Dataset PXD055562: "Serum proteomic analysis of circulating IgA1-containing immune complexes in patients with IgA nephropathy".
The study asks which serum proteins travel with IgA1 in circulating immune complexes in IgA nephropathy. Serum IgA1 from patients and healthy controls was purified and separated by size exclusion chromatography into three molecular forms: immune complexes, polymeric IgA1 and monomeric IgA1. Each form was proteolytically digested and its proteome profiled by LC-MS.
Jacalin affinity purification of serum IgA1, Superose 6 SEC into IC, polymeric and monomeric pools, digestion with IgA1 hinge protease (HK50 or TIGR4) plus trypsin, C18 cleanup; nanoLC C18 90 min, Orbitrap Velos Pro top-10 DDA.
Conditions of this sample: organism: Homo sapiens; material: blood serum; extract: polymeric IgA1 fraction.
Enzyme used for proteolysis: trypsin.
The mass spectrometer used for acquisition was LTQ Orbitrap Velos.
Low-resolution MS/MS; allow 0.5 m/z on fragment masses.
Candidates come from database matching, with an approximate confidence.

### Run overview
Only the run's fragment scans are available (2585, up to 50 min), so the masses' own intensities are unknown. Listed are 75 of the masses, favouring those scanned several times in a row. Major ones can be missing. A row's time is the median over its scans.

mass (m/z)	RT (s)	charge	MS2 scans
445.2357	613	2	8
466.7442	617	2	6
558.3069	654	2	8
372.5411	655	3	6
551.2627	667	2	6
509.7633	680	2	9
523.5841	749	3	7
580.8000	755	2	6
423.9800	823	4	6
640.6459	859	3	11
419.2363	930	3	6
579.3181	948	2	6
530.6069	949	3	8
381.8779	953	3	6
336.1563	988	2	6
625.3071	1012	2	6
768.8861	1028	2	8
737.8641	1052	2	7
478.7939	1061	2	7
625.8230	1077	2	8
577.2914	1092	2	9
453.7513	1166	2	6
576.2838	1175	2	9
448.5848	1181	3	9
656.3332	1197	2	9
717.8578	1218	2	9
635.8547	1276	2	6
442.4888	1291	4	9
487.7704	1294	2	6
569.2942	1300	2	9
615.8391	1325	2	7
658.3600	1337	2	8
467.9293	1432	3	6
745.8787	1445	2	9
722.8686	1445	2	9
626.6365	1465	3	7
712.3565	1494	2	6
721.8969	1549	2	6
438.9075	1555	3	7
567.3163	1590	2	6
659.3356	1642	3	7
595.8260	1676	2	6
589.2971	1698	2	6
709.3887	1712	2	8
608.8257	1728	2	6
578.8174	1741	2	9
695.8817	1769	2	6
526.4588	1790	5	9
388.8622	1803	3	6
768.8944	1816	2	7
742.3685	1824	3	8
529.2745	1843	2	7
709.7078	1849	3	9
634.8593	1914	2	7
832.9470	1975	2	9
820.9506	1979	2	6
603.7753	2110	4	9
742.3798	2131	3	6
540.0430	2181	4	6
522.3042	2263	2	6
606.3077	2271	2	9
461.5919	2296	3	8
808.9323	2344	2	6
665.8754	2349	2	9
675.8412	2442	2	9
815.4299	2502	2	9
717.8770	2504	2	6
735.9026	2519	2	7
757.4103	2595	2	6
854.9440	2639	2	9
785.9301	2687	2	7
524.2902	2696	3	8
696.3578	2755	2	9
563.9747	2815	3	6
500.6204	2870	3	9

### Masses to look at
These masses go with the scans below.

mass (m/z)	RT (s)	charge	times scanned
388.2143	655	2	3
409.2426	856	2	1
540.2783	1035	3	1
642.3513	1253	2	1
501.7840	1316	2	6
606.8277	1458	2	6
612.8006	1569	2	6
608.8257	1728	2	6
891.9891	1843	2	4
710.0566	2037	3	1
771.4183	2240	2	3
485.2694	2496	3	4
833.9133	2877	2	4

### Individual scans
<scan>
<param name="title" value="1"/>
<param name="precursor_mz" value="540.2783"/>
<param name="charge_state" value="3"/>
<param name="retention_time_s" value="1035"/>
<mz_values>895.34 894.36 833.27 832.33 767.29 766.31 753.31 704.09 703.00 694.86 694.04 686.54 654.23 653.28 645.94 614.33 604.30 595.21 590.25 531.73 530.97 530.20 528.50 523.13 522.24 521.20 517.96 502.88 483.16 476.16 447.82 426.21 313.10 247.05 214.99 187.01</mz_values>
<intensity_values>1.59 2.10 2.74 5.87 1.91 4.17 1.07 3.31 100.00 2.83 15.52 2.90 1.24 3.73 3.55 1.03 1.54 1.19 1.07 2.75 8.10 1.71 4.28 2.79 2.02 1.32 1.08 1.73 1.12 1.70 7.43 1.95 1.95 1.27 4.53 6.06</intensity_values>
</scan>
Interpretation: TINTAHVEYNSTIR
Reliability: high, 90%
Fragment ions: a(2)+ (187.01) | b(2)+ (214.99) | y(11)++ (645.94) | y(12)-H2O++ (694.04) | y(12)++ (703.00)

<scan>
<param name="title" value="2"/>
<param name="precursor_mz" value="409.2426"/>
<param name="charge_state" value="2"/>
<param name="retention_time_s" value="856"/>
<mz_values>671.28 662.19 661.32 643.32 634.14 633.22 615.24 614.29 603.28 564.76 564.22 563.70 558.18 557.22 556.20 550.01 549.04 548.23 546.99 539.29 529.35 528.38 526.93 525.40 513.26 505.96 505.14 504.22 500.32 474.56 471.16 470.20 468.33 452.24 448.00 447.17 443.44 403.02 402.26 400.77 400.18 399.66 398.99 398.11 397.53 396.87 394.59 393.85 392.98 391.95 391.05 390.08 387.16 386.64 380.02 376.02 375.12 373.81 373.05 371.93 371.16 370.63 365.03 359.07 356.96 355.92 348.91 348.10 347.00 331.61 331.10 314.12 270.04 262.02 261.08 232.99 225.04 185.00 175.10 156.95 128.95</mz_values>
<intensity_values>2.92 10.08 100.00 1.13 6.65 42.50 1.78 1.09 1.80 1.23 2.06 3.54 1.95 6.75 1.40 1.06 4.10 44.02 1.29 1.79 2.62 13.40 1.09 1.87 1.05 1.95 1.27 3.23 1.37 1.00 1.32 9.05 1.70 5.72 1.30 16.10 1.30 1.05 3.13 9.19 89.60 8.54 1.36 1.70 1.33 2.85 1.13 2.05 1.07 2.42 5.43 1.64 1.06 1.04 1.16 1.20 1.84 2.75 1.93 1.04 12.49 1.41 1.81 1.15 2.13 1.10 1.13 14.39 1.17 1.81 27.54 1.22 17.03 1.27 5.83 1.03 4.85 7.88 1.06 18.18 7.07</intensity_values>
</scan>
Interpretation: GVLTVSGGK
Reliability: very high, 99%
Fragment ions: b(2)+ (156.95) | y(3)+ (261.08) | b(3)+ (270.04) | y(4)-NH3+ or y(7)++ (331.10) | y(4)+ (348.10) | b(4)+ (371.16) | prec-H2O++ (400.18) | y(5)+ (447.17) | y(5)+ isotope (448.00) | b(5)-H2O+ (452.24) | b(5)+ (470.20) | b(5)+ isotope (471.16) | y(6)+ (548.23) | y(6)+ isotope (549.04) | b(6)+ (557.22) | b(6)+ isotope (558.18) | y(7)+ (661.32) | y(7)+ isotope (662.19) | b(8)+ (671.28)

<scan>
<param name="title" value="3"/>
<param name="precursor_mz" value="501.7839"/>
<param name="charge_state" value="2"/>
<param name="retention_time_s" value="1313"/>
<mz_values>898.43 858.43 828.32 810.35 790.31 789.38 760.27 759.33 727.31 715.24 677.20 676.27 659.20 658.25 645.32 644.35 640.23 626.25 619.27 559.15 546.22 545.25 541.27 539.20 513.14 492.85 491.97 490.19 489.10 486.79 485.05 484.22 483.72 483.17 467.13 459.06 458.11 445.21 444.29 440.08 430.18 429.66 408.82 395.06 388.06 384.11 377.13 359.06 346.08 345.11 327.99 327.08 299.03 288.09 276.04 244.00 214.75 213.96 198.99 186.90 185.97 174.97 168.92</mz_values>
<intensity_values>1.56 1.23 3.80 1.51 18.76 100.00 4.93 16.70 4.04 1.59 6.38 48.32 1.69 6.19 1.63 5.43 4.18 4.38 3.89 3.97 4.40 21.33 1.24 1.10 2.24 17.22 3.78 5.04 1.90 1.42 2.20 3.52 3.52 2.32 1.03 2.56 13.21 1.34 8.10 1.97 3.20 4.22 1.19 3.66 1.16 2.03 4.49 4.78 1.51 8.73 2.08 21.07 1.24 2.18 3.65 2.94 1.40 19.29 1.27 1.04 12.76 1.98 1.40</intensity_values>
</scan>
Interpretation: SGVDVTVGLR
Reliability: very high, 99%
Fragment ions: b(3)+ (244.00) | y(2)+ (288.09) | y(3)-H2O+ (327.08) | y(3)+ (345.11) | b(4)+ (359.06) | y(8)++ (429.66) | y(4)+ (444.29) | y(4)+ isotope (445.21) | b(5)+ (458.11) | b(5)+ isotope (459.06) | prec-H2O++ (492.85) | y(5)+ (545.25) | y(5)+ isotope (546.22) | b(6)+ (559.15) | y(6)-H2O+ (626.25) | b(7)-H2O+ (640.23) | y(6)+ (644.35) | y(6)+ isotope (645.32) | b(7)+ (658.25) | b(7)+ isotope (659.20) | y(7)+ (759.33) | y(7)+ isotope (760.27) | b(9)+ (828.32)

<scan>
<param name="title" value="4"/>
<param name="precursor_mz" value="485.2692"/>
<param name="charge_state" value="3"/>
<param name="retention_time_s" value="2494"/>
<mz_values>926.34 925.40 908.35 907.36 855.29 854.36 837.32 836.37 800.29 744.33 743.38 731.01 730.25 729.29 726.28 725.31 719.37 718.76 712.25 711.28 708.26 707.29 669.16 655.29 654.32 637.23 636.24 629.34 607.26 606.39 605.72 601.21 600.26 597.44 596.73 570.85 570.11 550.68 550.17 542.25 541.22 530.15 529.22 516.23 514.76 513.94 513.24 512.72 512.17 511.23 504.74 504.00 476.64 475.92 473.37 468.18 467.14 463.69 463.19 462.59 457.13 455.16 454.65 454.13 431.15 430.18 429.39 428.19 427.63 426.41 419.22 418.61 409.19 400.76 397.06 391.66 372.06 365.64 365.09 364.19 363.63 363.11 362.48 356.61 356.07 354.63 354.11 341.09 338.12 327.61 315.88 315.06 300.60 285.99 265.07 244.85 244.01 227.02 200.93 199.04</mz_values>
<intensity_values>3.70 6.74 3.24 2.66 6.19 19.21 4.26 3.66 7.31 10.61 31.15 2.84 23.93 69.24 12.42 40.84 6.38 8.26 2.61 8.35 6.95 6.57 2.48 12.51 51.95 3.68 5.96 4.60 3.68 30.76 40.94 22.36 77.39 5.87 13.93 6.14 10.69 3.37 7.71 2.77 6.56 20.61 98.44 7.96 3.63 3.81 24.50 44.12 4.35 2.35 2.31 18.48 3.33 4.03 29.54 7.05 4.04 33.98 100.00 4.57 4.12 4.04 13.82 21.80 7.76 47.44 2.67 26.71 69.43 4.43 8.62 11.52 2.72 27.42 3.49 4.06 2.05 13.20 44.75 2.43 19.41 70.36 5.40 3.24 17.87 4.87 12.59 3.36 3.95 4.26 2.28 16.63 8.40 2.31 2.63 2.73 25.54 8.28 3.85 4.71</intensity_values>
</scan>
Interpretation: QLIADLAEAVDAPK
Reliability: very high, 99%
Fragment ions: y(2)+ (244.01) | y(6)++ (300.60) | y(3)+ (315.06) | b(3)-NH3+ (338.12) | b(7)-H2O++ (354.11) | b(7)++ (363.11) | y(7)++ (365.09) | y(8)++ (400.76) | b(4)-NH3+ (409.19) | b(8)++ (427.63) | y(4)+ (430.18) | y(4)+ isotope (431.15) | b(9)++ (463.19) | y(5)-H2O+ (511.23) | b(10)++ (512.72) | y(5)+ (529.22) | y(5)+ isotope (530.15) | b(5)+ (541.22) | b(5)+ isotope (542.25) | b(11)++ (570.11) | b(12)-H2O++ (596.73) | y(6)+ (600.26) | y(6)+ isotope (601.21) | b(12)++ (605.72) | b(6)+ or b(13)++ (654.32) | y(7)-H2O+ (711.28) | b(7)+ (725.31) | b(7)+ isotope (726.28) | y(7)+ (729.29) | y(7)+ isotope (730.25) | y(8)+ (800.29) | b(8)+ (854.36) | b(8)+ isotope (855.29) | b(9)+ (925.40) | b(9)+ isotope (926.34)

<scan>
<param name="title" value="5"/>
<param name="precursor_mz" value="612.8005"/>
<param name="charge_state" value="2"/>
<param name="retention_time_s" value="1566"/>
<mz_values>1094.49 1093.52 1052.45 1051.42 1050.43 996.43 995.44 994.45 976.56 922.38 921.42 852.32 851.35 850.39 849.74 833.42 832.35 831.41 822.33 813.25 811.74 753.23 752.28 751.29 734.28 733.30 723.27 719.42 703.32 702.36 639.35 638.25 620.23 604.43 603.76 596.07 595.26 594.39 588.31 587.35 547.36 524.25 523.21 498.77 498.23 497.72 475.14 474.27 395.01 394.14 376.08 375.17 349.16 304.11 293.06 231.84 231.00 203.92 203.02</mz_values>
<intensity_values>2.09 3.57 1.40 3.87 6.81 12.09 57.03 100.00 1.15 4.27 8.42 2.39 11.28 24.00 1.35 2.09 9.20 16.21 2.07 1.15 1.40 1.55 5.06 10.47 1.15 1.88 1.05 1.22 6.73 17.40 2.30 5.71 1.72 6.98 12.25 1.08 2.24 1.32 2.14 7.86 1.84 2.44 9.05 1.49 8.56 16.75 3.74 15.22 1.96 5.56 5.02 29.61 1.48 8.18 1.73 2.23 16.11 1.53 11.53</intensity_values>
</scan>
Interpretation: ETGSFTRAAER
Reliability: low, 60%
Lower-ranked matches: ETFMEIDLAR (very low, 5%)
The fragments do not clearly separate these candidates.
Fragment ions for the first candidate: a(2)+ (203.02) | b(2)+ (231.00) | y(2)+ (304.11) | y(3)+ or b(4)+ (375.17) | y(9)++ (497.72) | a(6)+ (595.26) | prec-H2O++ (603.76) | a(7)+ (751.29) | a(8)+ (822.33) | y(7)+ or b(8)+ (850.39) | b(9)+ (921.42) | b(9)+ isotope (922.38) | y(9)+ (994.45) | y(9)+ isotope (995.44) | b(10)+ (1050.43) | b(10)+ isotope (1051.42)

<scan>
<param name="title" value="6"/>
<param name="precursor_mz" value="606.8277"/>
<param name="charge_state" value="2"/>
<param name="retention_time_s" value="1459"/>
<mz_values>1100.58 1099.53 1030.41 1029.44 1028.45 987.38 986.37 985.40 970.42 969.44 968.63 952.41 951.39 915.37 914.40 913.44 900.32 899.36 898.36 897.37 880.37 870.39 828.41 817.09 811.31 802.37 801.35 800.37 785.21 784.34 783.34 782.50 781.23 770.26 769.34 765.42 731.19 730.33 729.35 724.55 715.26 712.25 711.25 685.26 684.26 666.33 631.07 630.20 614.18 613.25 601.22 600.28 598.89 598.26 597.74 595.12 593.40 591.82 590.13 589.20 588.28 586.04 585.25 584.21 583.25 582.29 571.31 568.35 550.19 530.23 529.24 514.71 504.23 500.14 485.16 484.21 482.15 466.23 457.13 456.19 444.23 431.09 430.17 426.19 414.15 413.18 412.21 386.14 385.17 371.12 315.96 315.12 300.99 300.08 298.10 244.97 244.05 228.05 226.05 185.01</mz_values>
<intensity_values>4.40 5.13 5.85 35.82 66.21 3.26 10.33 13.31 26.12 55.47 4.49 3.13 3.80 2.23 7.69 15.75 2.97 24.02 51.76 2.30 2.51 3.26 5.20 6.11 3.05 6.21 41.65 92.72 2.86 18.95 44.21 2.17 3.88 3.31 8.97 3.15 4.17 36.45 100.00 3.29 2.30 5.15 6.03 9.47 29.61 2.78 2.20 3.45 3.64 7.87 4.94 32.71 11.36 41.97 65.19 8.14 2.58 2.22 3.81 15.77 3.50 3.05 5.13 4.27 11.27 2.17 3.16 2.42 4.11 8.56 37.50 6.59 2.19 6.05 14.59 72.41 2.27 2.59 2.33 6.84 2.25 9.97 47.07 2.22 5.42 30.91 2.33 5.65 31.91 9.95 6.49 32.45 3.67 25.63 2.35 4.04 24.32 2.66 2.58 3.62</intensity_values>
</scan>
Compared with scan 4, the neutral mass is about 241.14 Da lighter. Recurring here: scan 4's y(2)+, y(3)+, y(4)+, y(5)+, y(6)+, y(7)+ and y(8)+. Shifted by that mass: scan 4's b(5)+ to 300.08 (b(3)+ here), b(7)+ to 484.21 (b(5)+ here), b(8)+ to 613.25 (b(6)+ here), b(9)+ to 684.26 (b(7)+ here).
Interpretation: IADLAEAVDAPK
Reliability: very high, 99%
Fragment ions: b(2)+ (185.01) | y(2)-H2O+ (226.05) | y(2)+ (244.05) | y(3)-NH3+ (298.10) | b(3)+ (300.08) | y(3)+ (315.12) | a(4)+ (385.17) | y(4)-H2O+ (412.21) | b(4)+ (413.18) | b(4)+ isotope (414.15) | y(4)+ (430.17) | y(4)+ isotope (431.09) | a(5)+ (456.19) | b(5)-H2O+ (466.23) | b(5)+ (484.21) | b(5)+ isotope (485.16) | y(5)+ (529.24) | y(5)+ isotope (530.23) | y(6)-H2O+ (582.29) | y(6)-NH3+ (583.25) | y(6)-NH3+ isotope (584.21) | a(6)+ (585.25) | prec-H2O++ (597.74) | y(6)+ (600.28) | y(6)+ isotope (601.22) | b(6)+ (613.25) | b(6)+ isotope (614.18) | b(7)-H2O+ (666.33) | b(7)+ (684.26) | b(7)+ isotope (685.26) | y(7)-H2O+ (711.25) | y(7)+ (729.35) | y(7)+ isotope (730.33) | b(8)-H2O+ (765.42) | b(8)+ (783.34) | b(8)+ isotope (784.34) | y(8)+ (800.37) | y(8)+ isotope (801.35) | a(9)+ (870.39) | b(9)-H2O+ (880.37) | b(9)+ (898.36) | b(9)+ isotope (899.36) | y(9)+ (913.44) | y(9)+ isotope (914.40) | b(10)-H2O+ (951.39) | b(10)+ (969.44) | b(10)+ isotope (970.42) | y(10)+ (1028.45) | y(10)+ isotope (1029.44) | y(11)+ (1099.53) | y(11)+ isotope (1100.58)

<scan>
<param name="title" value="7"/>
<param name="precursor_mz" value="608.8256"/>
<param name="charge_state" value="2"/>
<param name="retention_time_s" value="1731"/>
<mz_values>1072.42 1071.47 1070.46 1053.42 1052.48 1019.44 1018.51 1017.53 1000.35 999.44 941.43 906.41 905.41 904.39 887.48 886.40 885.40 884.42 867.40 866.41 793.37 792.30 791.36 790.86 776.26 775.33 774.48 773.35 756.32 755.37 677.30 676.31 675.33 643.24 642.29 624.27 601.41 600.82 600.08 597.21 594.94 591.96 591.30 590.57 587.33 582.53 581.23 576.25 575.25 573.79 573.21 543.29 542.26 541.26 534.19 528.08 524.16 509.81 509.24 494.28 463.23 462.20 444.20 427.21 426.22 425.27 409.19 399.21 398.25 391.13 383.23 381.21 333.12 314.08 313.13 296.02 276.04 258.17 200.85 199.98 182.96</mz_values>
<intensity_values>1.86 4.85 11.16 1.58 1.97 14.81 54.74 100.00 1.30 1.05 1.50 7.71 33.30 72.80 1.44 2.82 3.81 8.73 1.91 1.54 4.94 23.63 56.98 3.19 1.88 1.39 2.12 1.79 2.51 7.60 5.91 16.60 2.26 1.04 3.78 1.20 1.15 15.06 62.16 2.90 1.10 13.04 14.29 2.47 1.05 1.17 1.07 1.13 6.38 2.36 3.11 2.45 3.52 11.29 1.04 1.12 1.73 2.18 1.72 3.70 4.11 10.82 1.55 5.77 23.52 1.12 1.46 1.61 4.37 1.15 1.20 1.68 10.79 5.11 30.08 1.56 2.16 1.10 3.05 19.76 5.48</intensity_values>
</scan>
Interpretation: AQLLDTLEGEK
Reliability: very high, 99%
Fragment ions: b(2)-NH3+ (182.96) | b(2)+ (199.98) | y(2)+ (276.04) | b(3)+ (313.13) | y(3)+ (333.12) | a(4)+ (398.25) | b(4)+ (426.22) | b(4)+ isotope (427.21) | y(4)+ (462.20) | y(4)+ isotope (463.23) | b(5)+ (541.26) | b(5)+ isotope (542.26) | y(10)++ (573.21) | y(5)+ (575.25) | y(5)+ isotope (576.25) | prec-H2O++ (600.08) | b(6)+ (642.29) | b(6)+ isotope (643.24) | y(6)+ (676.31) | y(6)+ isotope (677.30) | b(7)+ (755.37) | b(7)+ isotope (756.32) | y(7)+ (791.36) | y(7)+ isotope (792.30) | b(8)+ (884.42) | b(8)+ isotope (885.40) | y(8)+ (904.39) | y(8)+ isotope (905.41) | y(9)+ (1017.53) | y(9)+ isotope (1018.51) | b(10)+ (1070.46) | b(10)+ isotope (1071.47)

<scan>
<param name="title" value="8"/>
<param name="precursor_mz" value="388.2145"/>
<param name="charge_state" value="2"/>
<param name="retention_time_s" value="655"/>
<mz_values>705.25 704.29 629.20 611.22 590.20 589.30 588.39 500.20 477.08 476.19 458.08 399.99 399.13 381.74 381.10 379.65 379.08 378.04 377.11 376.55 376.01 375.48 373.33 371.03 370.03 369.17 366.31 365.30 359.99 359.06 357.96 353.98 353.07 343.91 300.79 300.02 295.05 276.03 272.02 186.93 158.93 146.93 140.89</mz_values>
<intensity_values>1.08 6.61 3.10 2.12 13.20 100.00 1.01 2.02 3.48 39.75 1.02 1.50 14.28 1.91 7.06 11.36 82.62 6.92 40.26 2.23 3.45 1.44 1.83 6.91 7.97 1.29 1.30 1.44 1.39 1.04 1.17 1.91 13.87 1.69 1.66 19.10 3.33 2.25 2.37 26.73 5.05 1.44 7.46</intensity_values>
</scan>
Interpretation: ADLVTEK
Reliability: high, 95%
Fragment ions: a(2)+ (158.93) | b(2)+ (186.93) | a(3)+ (272.02) | y(2)+ (276.03) | y(5)++ (295.05) | b(3)+ (300.02) | y(6)++ (353.07) | y(3)+ (377.11) | y(3)+ isotope (378.04) | prec-H2O++ (379.08) | b(4)-H2O+ (381.10) | b(4)+ (399.13) | b(4)+ isotope (399.99) | y(4)+ (476.19) | y(4)+ isotope (477.08) | b(5)+ (500.20) | y(5)+ (589.30) | y(5)+ isotope (590.20) | b(6)-H2O+ (611.22) | b(6)+ (629.20) | y(6)+ (704.29) | y(6)+ isotope (705.25)

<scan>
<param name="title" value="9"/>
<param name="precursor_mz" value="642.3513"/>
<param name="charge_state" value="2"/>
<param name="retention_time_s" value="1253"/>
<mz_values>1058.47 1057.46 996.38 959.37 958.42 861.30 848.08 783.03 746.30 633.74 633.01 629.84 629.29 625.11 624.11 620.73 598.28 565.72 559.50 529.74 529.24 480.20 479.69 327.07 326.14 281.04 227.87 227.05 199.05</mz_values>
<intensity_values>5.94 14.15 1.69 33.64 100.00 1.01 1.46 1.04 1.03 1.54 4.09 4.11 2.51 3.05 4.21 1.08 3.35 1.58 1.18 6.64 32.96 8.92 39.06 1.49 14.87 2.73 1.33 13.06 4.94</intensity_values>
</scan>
Interpretation: IIVPDNNTELR
Reliability: very high, 99%
Fragment ions: a(2)+ (199.05) | b(2)+ (227.05) | b(3)+ (326.14) | y(8)++ (479.69) | y(9)++ (529.24) | y(8)+ (958.42) | y(8)+ isotope (959.37) | b(9)+ (996.38) | y(9)+ (1057.46) | y(9)+ isotope (1058.47)

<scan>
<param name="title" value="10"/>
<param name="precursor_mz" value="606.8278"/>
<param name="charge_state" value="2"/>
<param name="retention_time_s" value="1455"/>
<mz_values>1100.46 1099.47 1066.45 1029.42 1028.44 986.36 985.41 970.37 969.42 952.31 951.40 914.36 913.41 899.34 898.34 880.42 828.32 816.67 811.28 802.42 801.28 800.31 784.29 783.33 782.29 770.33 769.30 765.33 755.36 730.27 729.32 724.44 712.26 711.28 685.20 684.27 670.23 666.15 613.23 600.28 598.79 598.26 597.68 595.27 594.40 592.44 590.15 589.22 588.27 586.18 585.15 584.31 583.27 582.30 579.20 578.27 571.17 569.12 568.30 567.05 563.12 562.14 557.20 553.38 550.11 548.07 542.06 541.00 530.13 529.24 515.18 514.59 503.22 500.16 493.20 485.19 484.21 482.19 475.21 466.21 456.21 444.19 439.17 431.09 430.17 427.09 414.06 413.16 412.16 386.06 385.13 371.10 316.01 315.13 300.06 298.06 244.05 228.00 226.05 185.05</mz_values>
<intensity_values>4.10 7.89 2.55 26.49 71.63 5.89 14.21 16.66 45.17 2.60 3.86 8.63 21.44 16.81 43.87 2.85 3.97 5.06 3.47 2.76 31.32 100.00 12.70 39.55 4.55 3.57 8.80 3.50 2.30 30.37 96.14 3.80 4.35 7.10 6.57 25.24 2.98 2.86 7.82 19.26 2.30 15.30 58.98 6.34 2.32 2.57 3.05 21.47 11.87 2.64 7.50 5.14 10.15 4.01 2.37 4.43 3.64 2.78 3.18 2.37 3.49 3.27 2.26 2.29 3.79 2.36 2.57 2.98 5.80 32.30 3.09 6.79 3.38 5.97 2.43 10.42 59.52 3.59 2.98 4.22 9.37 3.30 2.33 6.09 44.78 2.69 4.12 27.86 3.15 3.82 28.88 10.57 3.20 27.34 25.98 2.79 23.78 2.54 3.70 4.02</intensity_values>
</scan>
The same precursor as scan 6 and at about the same time. Shared peaks include scan 6's y(4)+, y(5)+, y(6)+, y(7)+, y(8)+, y(9)+, y(10)+ and y(11)+.
Interpretation: IADLAEAVDAPK
Reliability: very high, 99%
Fragment ions: b(2)+ (185.05) | y(2)-H2O+ (226.05) | y(2)+ (244.05) | y(3)-NH3+ (298.06) | b(3)+ (300.06) | y(3)+ (315.13) | a(4)+ (385.13) | y(4)-H2O+ (412.16) | b(4)+ (413.16) | b(4)+ isotope (414.06) | y(4)+ (430.17) | y(4)+ isotope (431.09) | a(5)+ (456.21) | b(5)-H2O+ (466.21) | b(5)+ (484.21) | b(5)+ isotope (485.19) | y(5)+ (529.24) | y(5)+ isotope (530.13) | y(6)-H2O+ (582.30) | y(6)-NH3+ (583.27) | y(6)-NH3+ isotope (584.31) | b(6)-H2O+ (595.27) | prec-H2O++ (597.68) | y(6)+ (600.28) | b(6)+ (613.23) | b(7)+ (684.27) | b(7)+ isotope (685.20) | y(7)-H2O+ (711.28) | y(7)+ (729.32) | y(7)+ isotope (730.27) | a(8)+ (755.36) | b(8)-H2O+ (765.33) | y(8)-H2O+ (782.29) | b(8)+ (783.33) | b(8)+ isotope (784.29) | y(8)+ (800.31) | y(8)+ isotope (801.28) | b(9)-H2O+ (880.42) | b(9)+ (898.34) | b(9)+ isotope (899.34) | y(9)+ (913.41) | y(9)+ isotope (914.36) | b(10)-H2O+ (951.40) | b(10)-H2O+ isotope (952.31) | b(10)+ (969.42) | b(10)+ isotope (970.37) | y(10)+ (1028.44) | y(10)+ isotope (1029.42) | b(11)+ (1066.45) | y(11)+ (1099.47) | y(11)+ isotope (1100.46)

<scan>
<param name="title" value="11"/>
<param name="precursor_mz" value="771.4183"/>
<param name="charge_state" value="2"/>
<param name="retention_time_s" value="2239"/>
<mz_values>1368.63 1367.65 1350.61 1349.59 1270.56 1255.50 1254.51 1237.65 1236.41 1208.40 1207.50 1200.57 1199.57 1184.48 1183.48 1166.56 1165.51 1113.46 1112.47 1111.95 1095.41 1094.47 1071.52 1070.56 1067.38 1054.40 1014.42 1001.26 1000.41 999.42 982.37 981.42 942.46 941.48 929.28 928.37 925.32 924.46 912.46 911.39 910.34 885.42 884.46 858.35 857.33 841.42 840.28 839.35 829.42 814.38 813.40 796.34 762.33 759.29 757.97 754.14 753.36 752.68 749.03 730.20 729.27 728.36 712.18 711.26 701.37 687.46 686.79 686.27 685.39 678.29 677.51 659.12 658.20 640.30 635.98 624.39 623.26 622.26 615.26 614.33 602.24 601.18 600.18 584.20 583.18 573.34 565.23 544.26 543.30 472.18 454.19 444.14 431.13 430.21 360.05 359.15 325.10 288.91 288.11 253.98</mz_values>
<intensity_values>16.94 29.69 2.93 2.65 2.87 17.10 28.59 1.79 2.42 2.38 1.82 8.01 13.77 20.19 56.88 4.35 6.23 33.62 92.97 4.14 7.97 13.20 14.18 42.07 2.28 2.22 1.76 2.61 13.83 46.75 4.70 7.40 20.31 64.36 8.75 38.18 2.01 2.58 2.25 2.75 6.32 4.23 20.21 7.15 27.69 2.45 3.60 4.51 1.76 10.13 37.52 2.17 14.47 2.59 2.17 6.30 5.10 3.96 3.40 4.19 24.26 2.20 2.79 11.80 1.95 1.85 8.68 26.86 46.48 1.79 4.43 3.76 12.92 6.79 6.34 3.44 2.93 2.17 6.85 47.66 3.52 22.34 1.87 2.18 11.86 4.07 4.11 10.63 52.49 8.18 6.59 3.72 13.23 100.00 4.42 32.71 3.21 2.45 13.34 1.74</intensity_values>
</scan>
Interpretation: GITAEEGAQAAIAAIR
Reliability: very high, 99%
Fragment ions: y(2)+ (288.11) | b(4)-H2O+ (325.10) | y(3)+ (359.15) | y(3)+ isotope (360.05) | y(4)+ (430.21) | y(4)+ isotope (431.13) | a(5)+ (444.14) | b(5)-H2O+ (454.19) | b(5)+ (472.18) | y(5)+ (543.30) | y(5)+ isotope (544.26) | b(6)-H2O+ (583.18) | b(6)+ (601.18) | b(6)+ isotope (602.24) | y(6)+ (614.33) | y(6)+ isotope (615.26) | y(13)++ (635.98) | b(7)-H2O+ (640.30) | b(7)+ (658.20) | b(7)+ isotope (659.12) | y(7)+ (685.39) | y(7)+ isotope (686.27) | y(14)++ (686.79) | b(8)-H2O+ (711.26) | b(8)-H2O+ isotope (712.18) | b(8)+ (729.27) | b(8)+ isotope (730.20) | prec-H2O++ (762.33) | y(8)-NH3+ (796.34) | y(8)+ (813.40) | y(8)+ isotope (814.38) | b(9)-H2O+ (839.35) | b(9)+ (857.33) | b(9)+ isotope (858.35) | y(9)+ (884.46) | y(9)+ isotope (885.42) | b(10)-H2O+ (910.34) | y(10)-NH3+ (924.46) | b(10)+ (928.37) | b(10)+ isotope (929.28) | y(10)+ (941.48) | y(10)+ isotope (942.46) | b(11)-H2O+ (981.42) | b(11)+ (999.42) | b(11)+ isotope (1000.41) | y(11)+ (1070.56) | y(11)+ isotope (1071.52) | b(12)-H2O+ (1094.47) | b(12)+ (1112.47) | b(12)+ isotope (1113.46) | b(13)-H2O+ (1165.51) | b(13)+ (1183.48) | b(13)+ isotope (1184.48) | y(12)+ (1199.57) | y(12)+ isotope (1200.57) | b(14)+ (1254.51) | b(14)+ isotope (1255.50) | y(13)+ (1270.56) | b(15)-H2O+ (1349.59) | b(15)-NH3+ (1350.61) | b(15)+ (1367.65) | b(15)+ isotope (1368.63)

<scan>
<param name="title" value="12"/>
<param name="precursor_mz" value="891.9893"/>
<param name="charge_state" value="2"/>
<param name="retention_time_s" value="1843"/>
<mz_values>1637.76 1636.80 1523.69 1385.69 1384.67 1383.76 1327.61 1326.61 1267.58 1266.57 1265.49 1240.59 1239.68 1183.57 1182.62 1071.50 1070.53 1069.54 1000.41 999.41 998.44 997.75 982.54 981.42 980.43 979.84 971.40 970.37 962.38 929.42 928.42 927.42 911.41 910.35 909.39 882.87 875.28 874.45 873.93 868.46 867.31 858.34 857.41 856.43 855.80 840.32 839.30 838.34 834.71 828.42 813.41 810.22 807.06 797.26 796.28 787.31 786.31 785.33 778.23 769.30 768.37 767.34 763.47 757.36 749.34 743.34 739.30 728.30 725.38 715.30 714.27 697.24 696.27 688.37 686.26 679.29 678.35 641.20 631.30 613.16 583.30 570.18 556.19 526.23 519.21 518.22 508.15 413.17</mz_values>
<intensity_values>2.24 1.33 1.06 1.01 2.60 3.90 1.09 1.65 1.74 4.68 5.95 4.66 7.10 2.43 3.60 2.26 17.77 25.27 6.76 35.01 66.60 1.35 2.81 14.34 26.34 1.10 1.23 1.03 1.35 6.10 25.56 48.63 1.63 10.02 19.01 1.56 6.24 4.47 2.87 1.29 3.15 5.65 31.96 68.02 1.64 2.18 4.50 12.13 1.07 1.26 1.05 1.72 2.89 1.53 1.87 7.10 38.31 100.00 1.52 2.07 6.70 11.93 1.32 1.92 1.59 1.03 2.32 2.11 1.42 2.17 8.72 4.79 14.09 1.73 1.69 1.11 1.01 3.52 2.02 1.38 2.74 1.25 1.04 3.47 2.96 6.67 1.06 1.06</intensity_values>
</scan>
Interpretation: GLSAAGSGIAAAAPGIGNSIK
Reliability: low, 50%
Lower-ranked matches: GLSAAGSGIAAAAPGIGNSLK (low, 50%)
I/L variants: identical fragment masses.
Fragment ions for the first candidate: y(5)+ (518.22) | y(5)+ isotope (519.21) | b(7)-H2O+ (526.23) | b(8)-H2O+ (583.30) | y(6)+ (631.30) | y(7)+ (688.37) | b(9)-H2O+ (696.27) | b(9)+ (714.27) | b(9)+ isotope (715.30) | b(10)-H2O+ or y(8)-H2O+ (767.34) | y(8)+ or b(10)+ (785.33) | y(19)++ (807.06) | b(11)-H2O+ (838.34) | y(9)+ or b(11)+ (856.43) | b(12)-H2O+ (909.39) | b(12)-H2O+ isotope (910.35) | y(10)+ (927.42) | y(10)+ isotope (928.42) | b(13)-H2O+ or y(11)-H2O+ (980.43) | y(11)+ or b(13)+ (998.44) | y(12)+ (1069.54) | y(12)+ isotope (1070.53) | y(13)+ (1182.62) | y(13)+ isotope (1183.57) | y(14)+ (1239.68) | y(14)+ isotope (1240.59) | b(16)+ (1265.49) | b(16)+ isotope (1266.57) | y(16)+ (1383.76) | y(16)+ isotope (1384.67) | b(19)+ (1523.69) | b(20)+ (1636.80)

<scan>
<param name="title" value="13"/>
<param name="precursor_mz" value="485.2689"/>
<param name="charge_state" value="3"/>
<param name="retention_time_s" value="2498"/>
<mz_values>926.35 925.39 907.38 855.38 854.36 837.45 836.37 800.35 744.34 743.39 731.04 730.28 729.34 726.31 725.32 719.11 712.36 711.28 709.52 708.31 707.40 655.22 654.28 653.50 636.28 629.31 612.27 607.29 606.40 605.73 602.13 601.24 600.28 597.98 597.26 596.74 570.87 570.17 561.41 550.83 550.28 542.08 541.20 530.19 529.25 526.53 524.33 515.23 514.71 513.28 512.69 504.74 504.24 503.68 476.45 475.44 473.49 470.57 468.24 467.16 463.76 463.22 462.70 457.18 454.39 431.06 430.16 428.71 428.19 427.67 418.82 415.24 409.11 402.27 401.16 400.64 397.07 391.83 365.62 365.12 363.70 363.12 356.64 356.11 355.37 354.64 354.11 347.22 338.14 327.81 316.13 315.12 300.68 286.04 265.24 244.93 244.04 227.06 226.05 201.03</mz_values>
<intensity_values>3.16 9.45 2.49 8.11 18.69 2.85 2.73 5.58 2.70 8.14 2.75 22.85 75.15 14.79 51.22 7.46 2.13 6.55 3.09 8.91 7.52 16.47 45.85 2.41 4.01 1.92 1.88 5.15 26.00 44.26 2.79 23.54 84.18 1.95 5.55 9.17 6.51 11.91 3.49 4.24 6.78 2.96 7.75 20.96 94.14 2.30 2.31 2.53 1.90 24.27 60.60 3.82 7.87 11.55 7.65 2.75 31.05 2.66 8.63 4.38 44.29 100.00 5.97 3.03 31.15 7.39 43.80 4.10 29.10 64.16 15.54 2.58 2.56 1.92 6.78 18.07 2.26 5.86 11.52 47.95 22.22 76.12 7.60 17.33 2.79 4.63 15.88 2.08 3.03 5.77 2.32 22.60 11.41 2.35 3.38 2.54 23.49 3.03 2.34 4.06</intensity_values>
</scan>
Same precursor as scan 4 and at about the same time. Shared peaks include scan 4's y(4)+, y(5)+, y(6)+, y(6)++, y(7)+, y(7)++, y(8)+ and y(8)++.
Interpretation: QLIADLAEAVDAPK
Reliability: very high, 99%
Fragment ions: y(2)-H2O+ (226.05) | y(2)-NH3+ (227.06) | y(2)+ (244.04) | y(6)++ (300.68) | y(3)+ (315.12) | b(3)-NH3+ (338.14) | b(7)-H2O++ (354.11) | y(7)-H2O++ (356.11) | b(7)++ (363.12) | y(7)++ (365.12) | y(8)++ (400.64) | b(8)-H2O++ (418.82) | b(8)++ (427.67) | y(4)+ (430.16) | y(4)+ isotope (431.06) | b(9)-H2O++ (454.39) | y(9)++ (457.18) | b(9)++ (463.22) | b(10)-H2O++ (503.68) | b(10)++ (512.69) | y(5)+ (529.25) | y(5)+ isotope (530.19) | b(5)+ (541.20) | b(5)+ isotope (542.08) | y(11)++ (550.28) | b(11)++ (570.17) | b(12)-H2O++ (596.74) | y(6)+ (600.28) | y(6)+ isotope (601.24) | b(12)++ (605.73) | b(6)-H2O+ (636.28) | b(6)+ or b(13)++ (654.28) | b(7)-NH3+ (708.31) | b(7)+ (725.32) | b(7)+ isotope (726.31) | y(7)+ (729.34) | y(7)+ isotope (730.28) | y(8)+ (800.35) | b(8)+ (854.36) | b(8)+ isotope (855.38) | b(9)+ (925.39) | b(9)+ isotope (926.35)

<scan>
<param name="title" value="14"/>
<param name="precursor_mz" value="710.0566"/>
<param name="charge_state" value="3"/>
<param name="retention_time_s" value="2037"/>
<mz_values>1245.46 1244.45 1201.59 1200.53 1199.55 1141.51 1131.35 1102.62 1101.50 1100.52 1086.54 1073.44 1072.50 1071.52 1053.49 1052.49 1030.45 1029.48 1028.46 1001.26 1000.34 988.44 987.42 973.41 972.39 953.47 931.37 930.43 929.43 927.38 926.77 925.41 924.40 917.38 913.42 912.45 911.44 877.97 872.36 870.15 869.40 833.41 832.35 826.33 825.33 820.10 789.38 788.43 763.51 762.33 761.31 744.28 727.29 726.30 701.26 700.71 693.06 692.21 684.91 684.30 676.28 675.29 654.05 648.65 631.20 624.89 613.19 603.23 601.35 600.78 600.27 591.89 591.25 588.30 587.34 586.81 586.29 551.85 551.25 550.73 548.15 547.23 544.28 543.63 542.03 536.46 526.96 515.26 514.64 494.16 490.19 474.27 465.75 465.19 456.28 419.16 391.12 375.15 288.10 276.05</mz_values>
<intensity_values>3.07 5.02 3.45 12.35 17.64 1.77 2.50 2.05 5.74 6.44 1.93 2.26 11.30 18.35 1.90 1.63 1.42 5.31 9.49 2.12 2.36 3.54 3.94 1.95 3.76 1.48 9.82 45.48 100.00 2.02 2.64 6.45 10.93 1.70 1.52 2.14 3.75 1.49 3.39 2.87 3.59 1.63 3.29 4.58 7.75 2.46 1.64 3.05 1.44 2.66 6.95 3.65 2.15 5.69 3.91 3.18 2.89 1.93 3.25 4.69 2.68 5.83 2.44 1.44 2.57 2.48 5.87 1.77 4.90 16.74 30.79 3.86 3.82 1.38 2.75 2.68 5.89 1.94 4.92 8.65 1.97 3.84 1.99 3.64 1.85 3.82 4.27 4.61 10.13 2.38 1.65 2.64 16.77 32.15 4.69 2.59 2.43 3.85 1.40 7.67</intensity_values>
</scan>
Interpretation: VFKPGTEEVIVPAGTLVDEK
Reliability: very high, 99%
Fragment ions: y(2)+ (276.05) | b(3)+ (375.15) | y(3)+ (391.12) | y(9)++ (465.19) | y(10)++ (514.64) | b(10)++ (550.73) | b(11)++ (600.27) | b(13)++ (684.30) | y(7)-NH3+ (744.28) | y(7)+ (761.31) | y(7)+ isotope (762.33) | y(8)+ (832.35) | y(8)+ isotope (833.41) | y(9)-H2O+ (911.44) | y(9)+ (929.43) | y(9)+ isotope (930.43) | b(9)+ (987.42) | y(10)+ (1028.46) | y(10)+ isotope (1029.48) | b(10)+ (1100.52) | b(11)+ (1199.55) | b(11)+ isotope (1200.53)

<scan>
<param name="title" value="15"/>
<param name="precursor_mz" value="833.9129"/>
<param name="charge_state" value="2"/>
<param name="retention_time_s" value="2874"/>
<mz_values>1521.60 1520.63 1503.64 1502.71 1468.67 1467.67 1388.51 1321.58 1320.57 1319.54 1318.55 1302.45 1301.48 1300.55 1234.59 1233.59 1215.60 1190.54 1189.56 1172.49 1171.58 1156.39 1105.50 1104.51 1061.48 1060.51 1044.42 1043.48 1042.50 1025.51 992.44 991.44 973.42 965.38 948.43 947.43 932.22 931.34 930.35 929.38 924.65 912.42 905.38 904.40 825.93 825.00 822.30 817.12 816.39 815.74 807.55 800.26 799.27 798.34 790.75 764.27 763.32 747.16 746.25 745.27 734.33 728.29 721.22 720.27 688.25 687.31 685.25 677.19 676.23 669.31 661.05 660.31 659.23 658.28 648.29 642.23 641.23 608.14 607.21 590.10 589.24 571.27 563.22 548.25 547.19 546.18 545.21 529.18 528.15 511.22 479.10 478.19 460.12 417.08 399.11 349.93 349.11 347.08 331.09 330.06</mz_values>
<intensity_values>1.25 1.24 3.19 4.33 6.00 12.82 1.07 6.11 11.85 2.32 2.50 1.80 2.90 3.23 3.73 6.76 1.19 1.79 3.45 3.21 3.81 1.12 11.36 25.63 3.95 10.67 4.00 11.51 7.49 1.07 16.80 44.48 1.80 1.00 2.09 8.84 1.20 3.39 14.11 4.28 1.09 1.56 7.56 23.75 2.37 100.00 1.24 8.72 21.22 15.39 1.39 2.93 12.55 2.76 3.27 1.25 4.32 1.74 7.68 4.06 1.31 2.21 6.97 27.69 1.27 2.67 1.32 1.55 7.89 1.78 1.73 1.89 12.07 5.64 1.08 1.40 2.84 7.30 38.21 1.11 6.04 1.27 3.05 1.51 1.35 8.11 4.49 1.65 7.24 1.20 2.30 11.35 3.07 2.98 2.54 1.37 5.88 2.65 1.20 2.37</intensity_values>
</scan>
Interpretation: QAFSELSALIEESDK
Reliability: very high, 99%
Fragment ions: b(3)-NH3+ (330.06) | b(3)+ (347.08) | y(3)+ (349.11) | b(4)-NH3+ (417.08) | y(4)-H2O+ (460.12) | y(4)+ (478.19) | y(4)+ isotope (479.10) | b(5)-H2O+ (545.21) | b(5)-NH3+ (546.18) | b(5)-NH3+ isotope (547.19) | b(5)+ (563.22) | y(5)-H2O+ (589.24) | y(5)+ (607.21) | y(5)+ isotope (608.14) | b(6)-H2O+ (658.28) | b(6)-NH3+ (659.23) | b(6)-NH3+ isotope (660.31) | b(6)+ (676.23) | b(6)+ isotope (677.19) | y(6)+ (720.27) | y(6)+ isotope (721.22) | b(7)-H2O+ (745.27) | b(7)-NH3+ (746.25) | b(7)-NH3+ isotope (747.16) | b(7)+ (763.32) | b(7)+ isotope (764.27) | y(7)-NH3+ or b(8)-H2O+ (816.39) | prec-H2O++ (825.00) | y(8)+ (904.40) | y(8)+ isotope (905.38) | b(9)-H2O+ (929.38) | b(9)-NH3+ (930.35) | b(9)-NH3+ isotope (931.34) | b(9)+ (947.43) | b(9)+ isotope (948.43) | y(9)+ (991.44) | y(9)+ isotope (992.44) | b(10)-H2O+ (1042.50) | b(10)-NH3+ (1043.48) | b(10)-NH3+ isotope (1044.42) | b(10)+ (1060.51) | b(10)+ isotope (1061.48) | y(10)+ (1104.51) | y(10)+ isotope (1105.50) | b(11)-H2O+ (1171.58) | b(11)+ (1189.56) | b(11)+ isotope (1190.54) | y(11)+ (1233.59) | y(11)+ isotope (1234.59) | b(12)-H2O+ (1300.55) | b(12)+ (1318.55) | b(12)+ isotope (1319.54) | y(12)+ (1320.57) | y(12)+ isotope (1321.58) | y(13)+ (1467.67) | y(13)+ isotope (1468.67) | b(14)-H2O+ (1502.71)

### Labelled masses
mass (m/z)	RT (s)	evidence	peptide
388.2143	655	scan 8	ADLVTEK
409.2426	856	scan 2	GVLTVSGGK
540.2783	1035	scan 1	TINTAHVEYNSTIR
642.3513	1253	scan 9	IIVPDNNTELR
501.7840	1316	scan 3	SGVDVTVGLR
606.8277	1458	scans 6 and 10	IADLAEAVDAPK
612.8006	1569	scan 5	ETGSFTRAAER (uncertain)
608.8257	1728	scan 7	AQLLDTLEGEK
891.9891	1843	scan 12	GLSAAGSGIAAAAPGIGNSIK (I or L uncertain)
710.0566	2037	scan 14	VFKPGTEEVIVPAGTLVDEK
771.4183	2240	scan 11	GITAEEGAQAAIAAIR
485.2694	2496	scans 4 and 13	QLIADLAEAVDAPK
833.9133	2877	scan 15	QAFSELSALIEESDK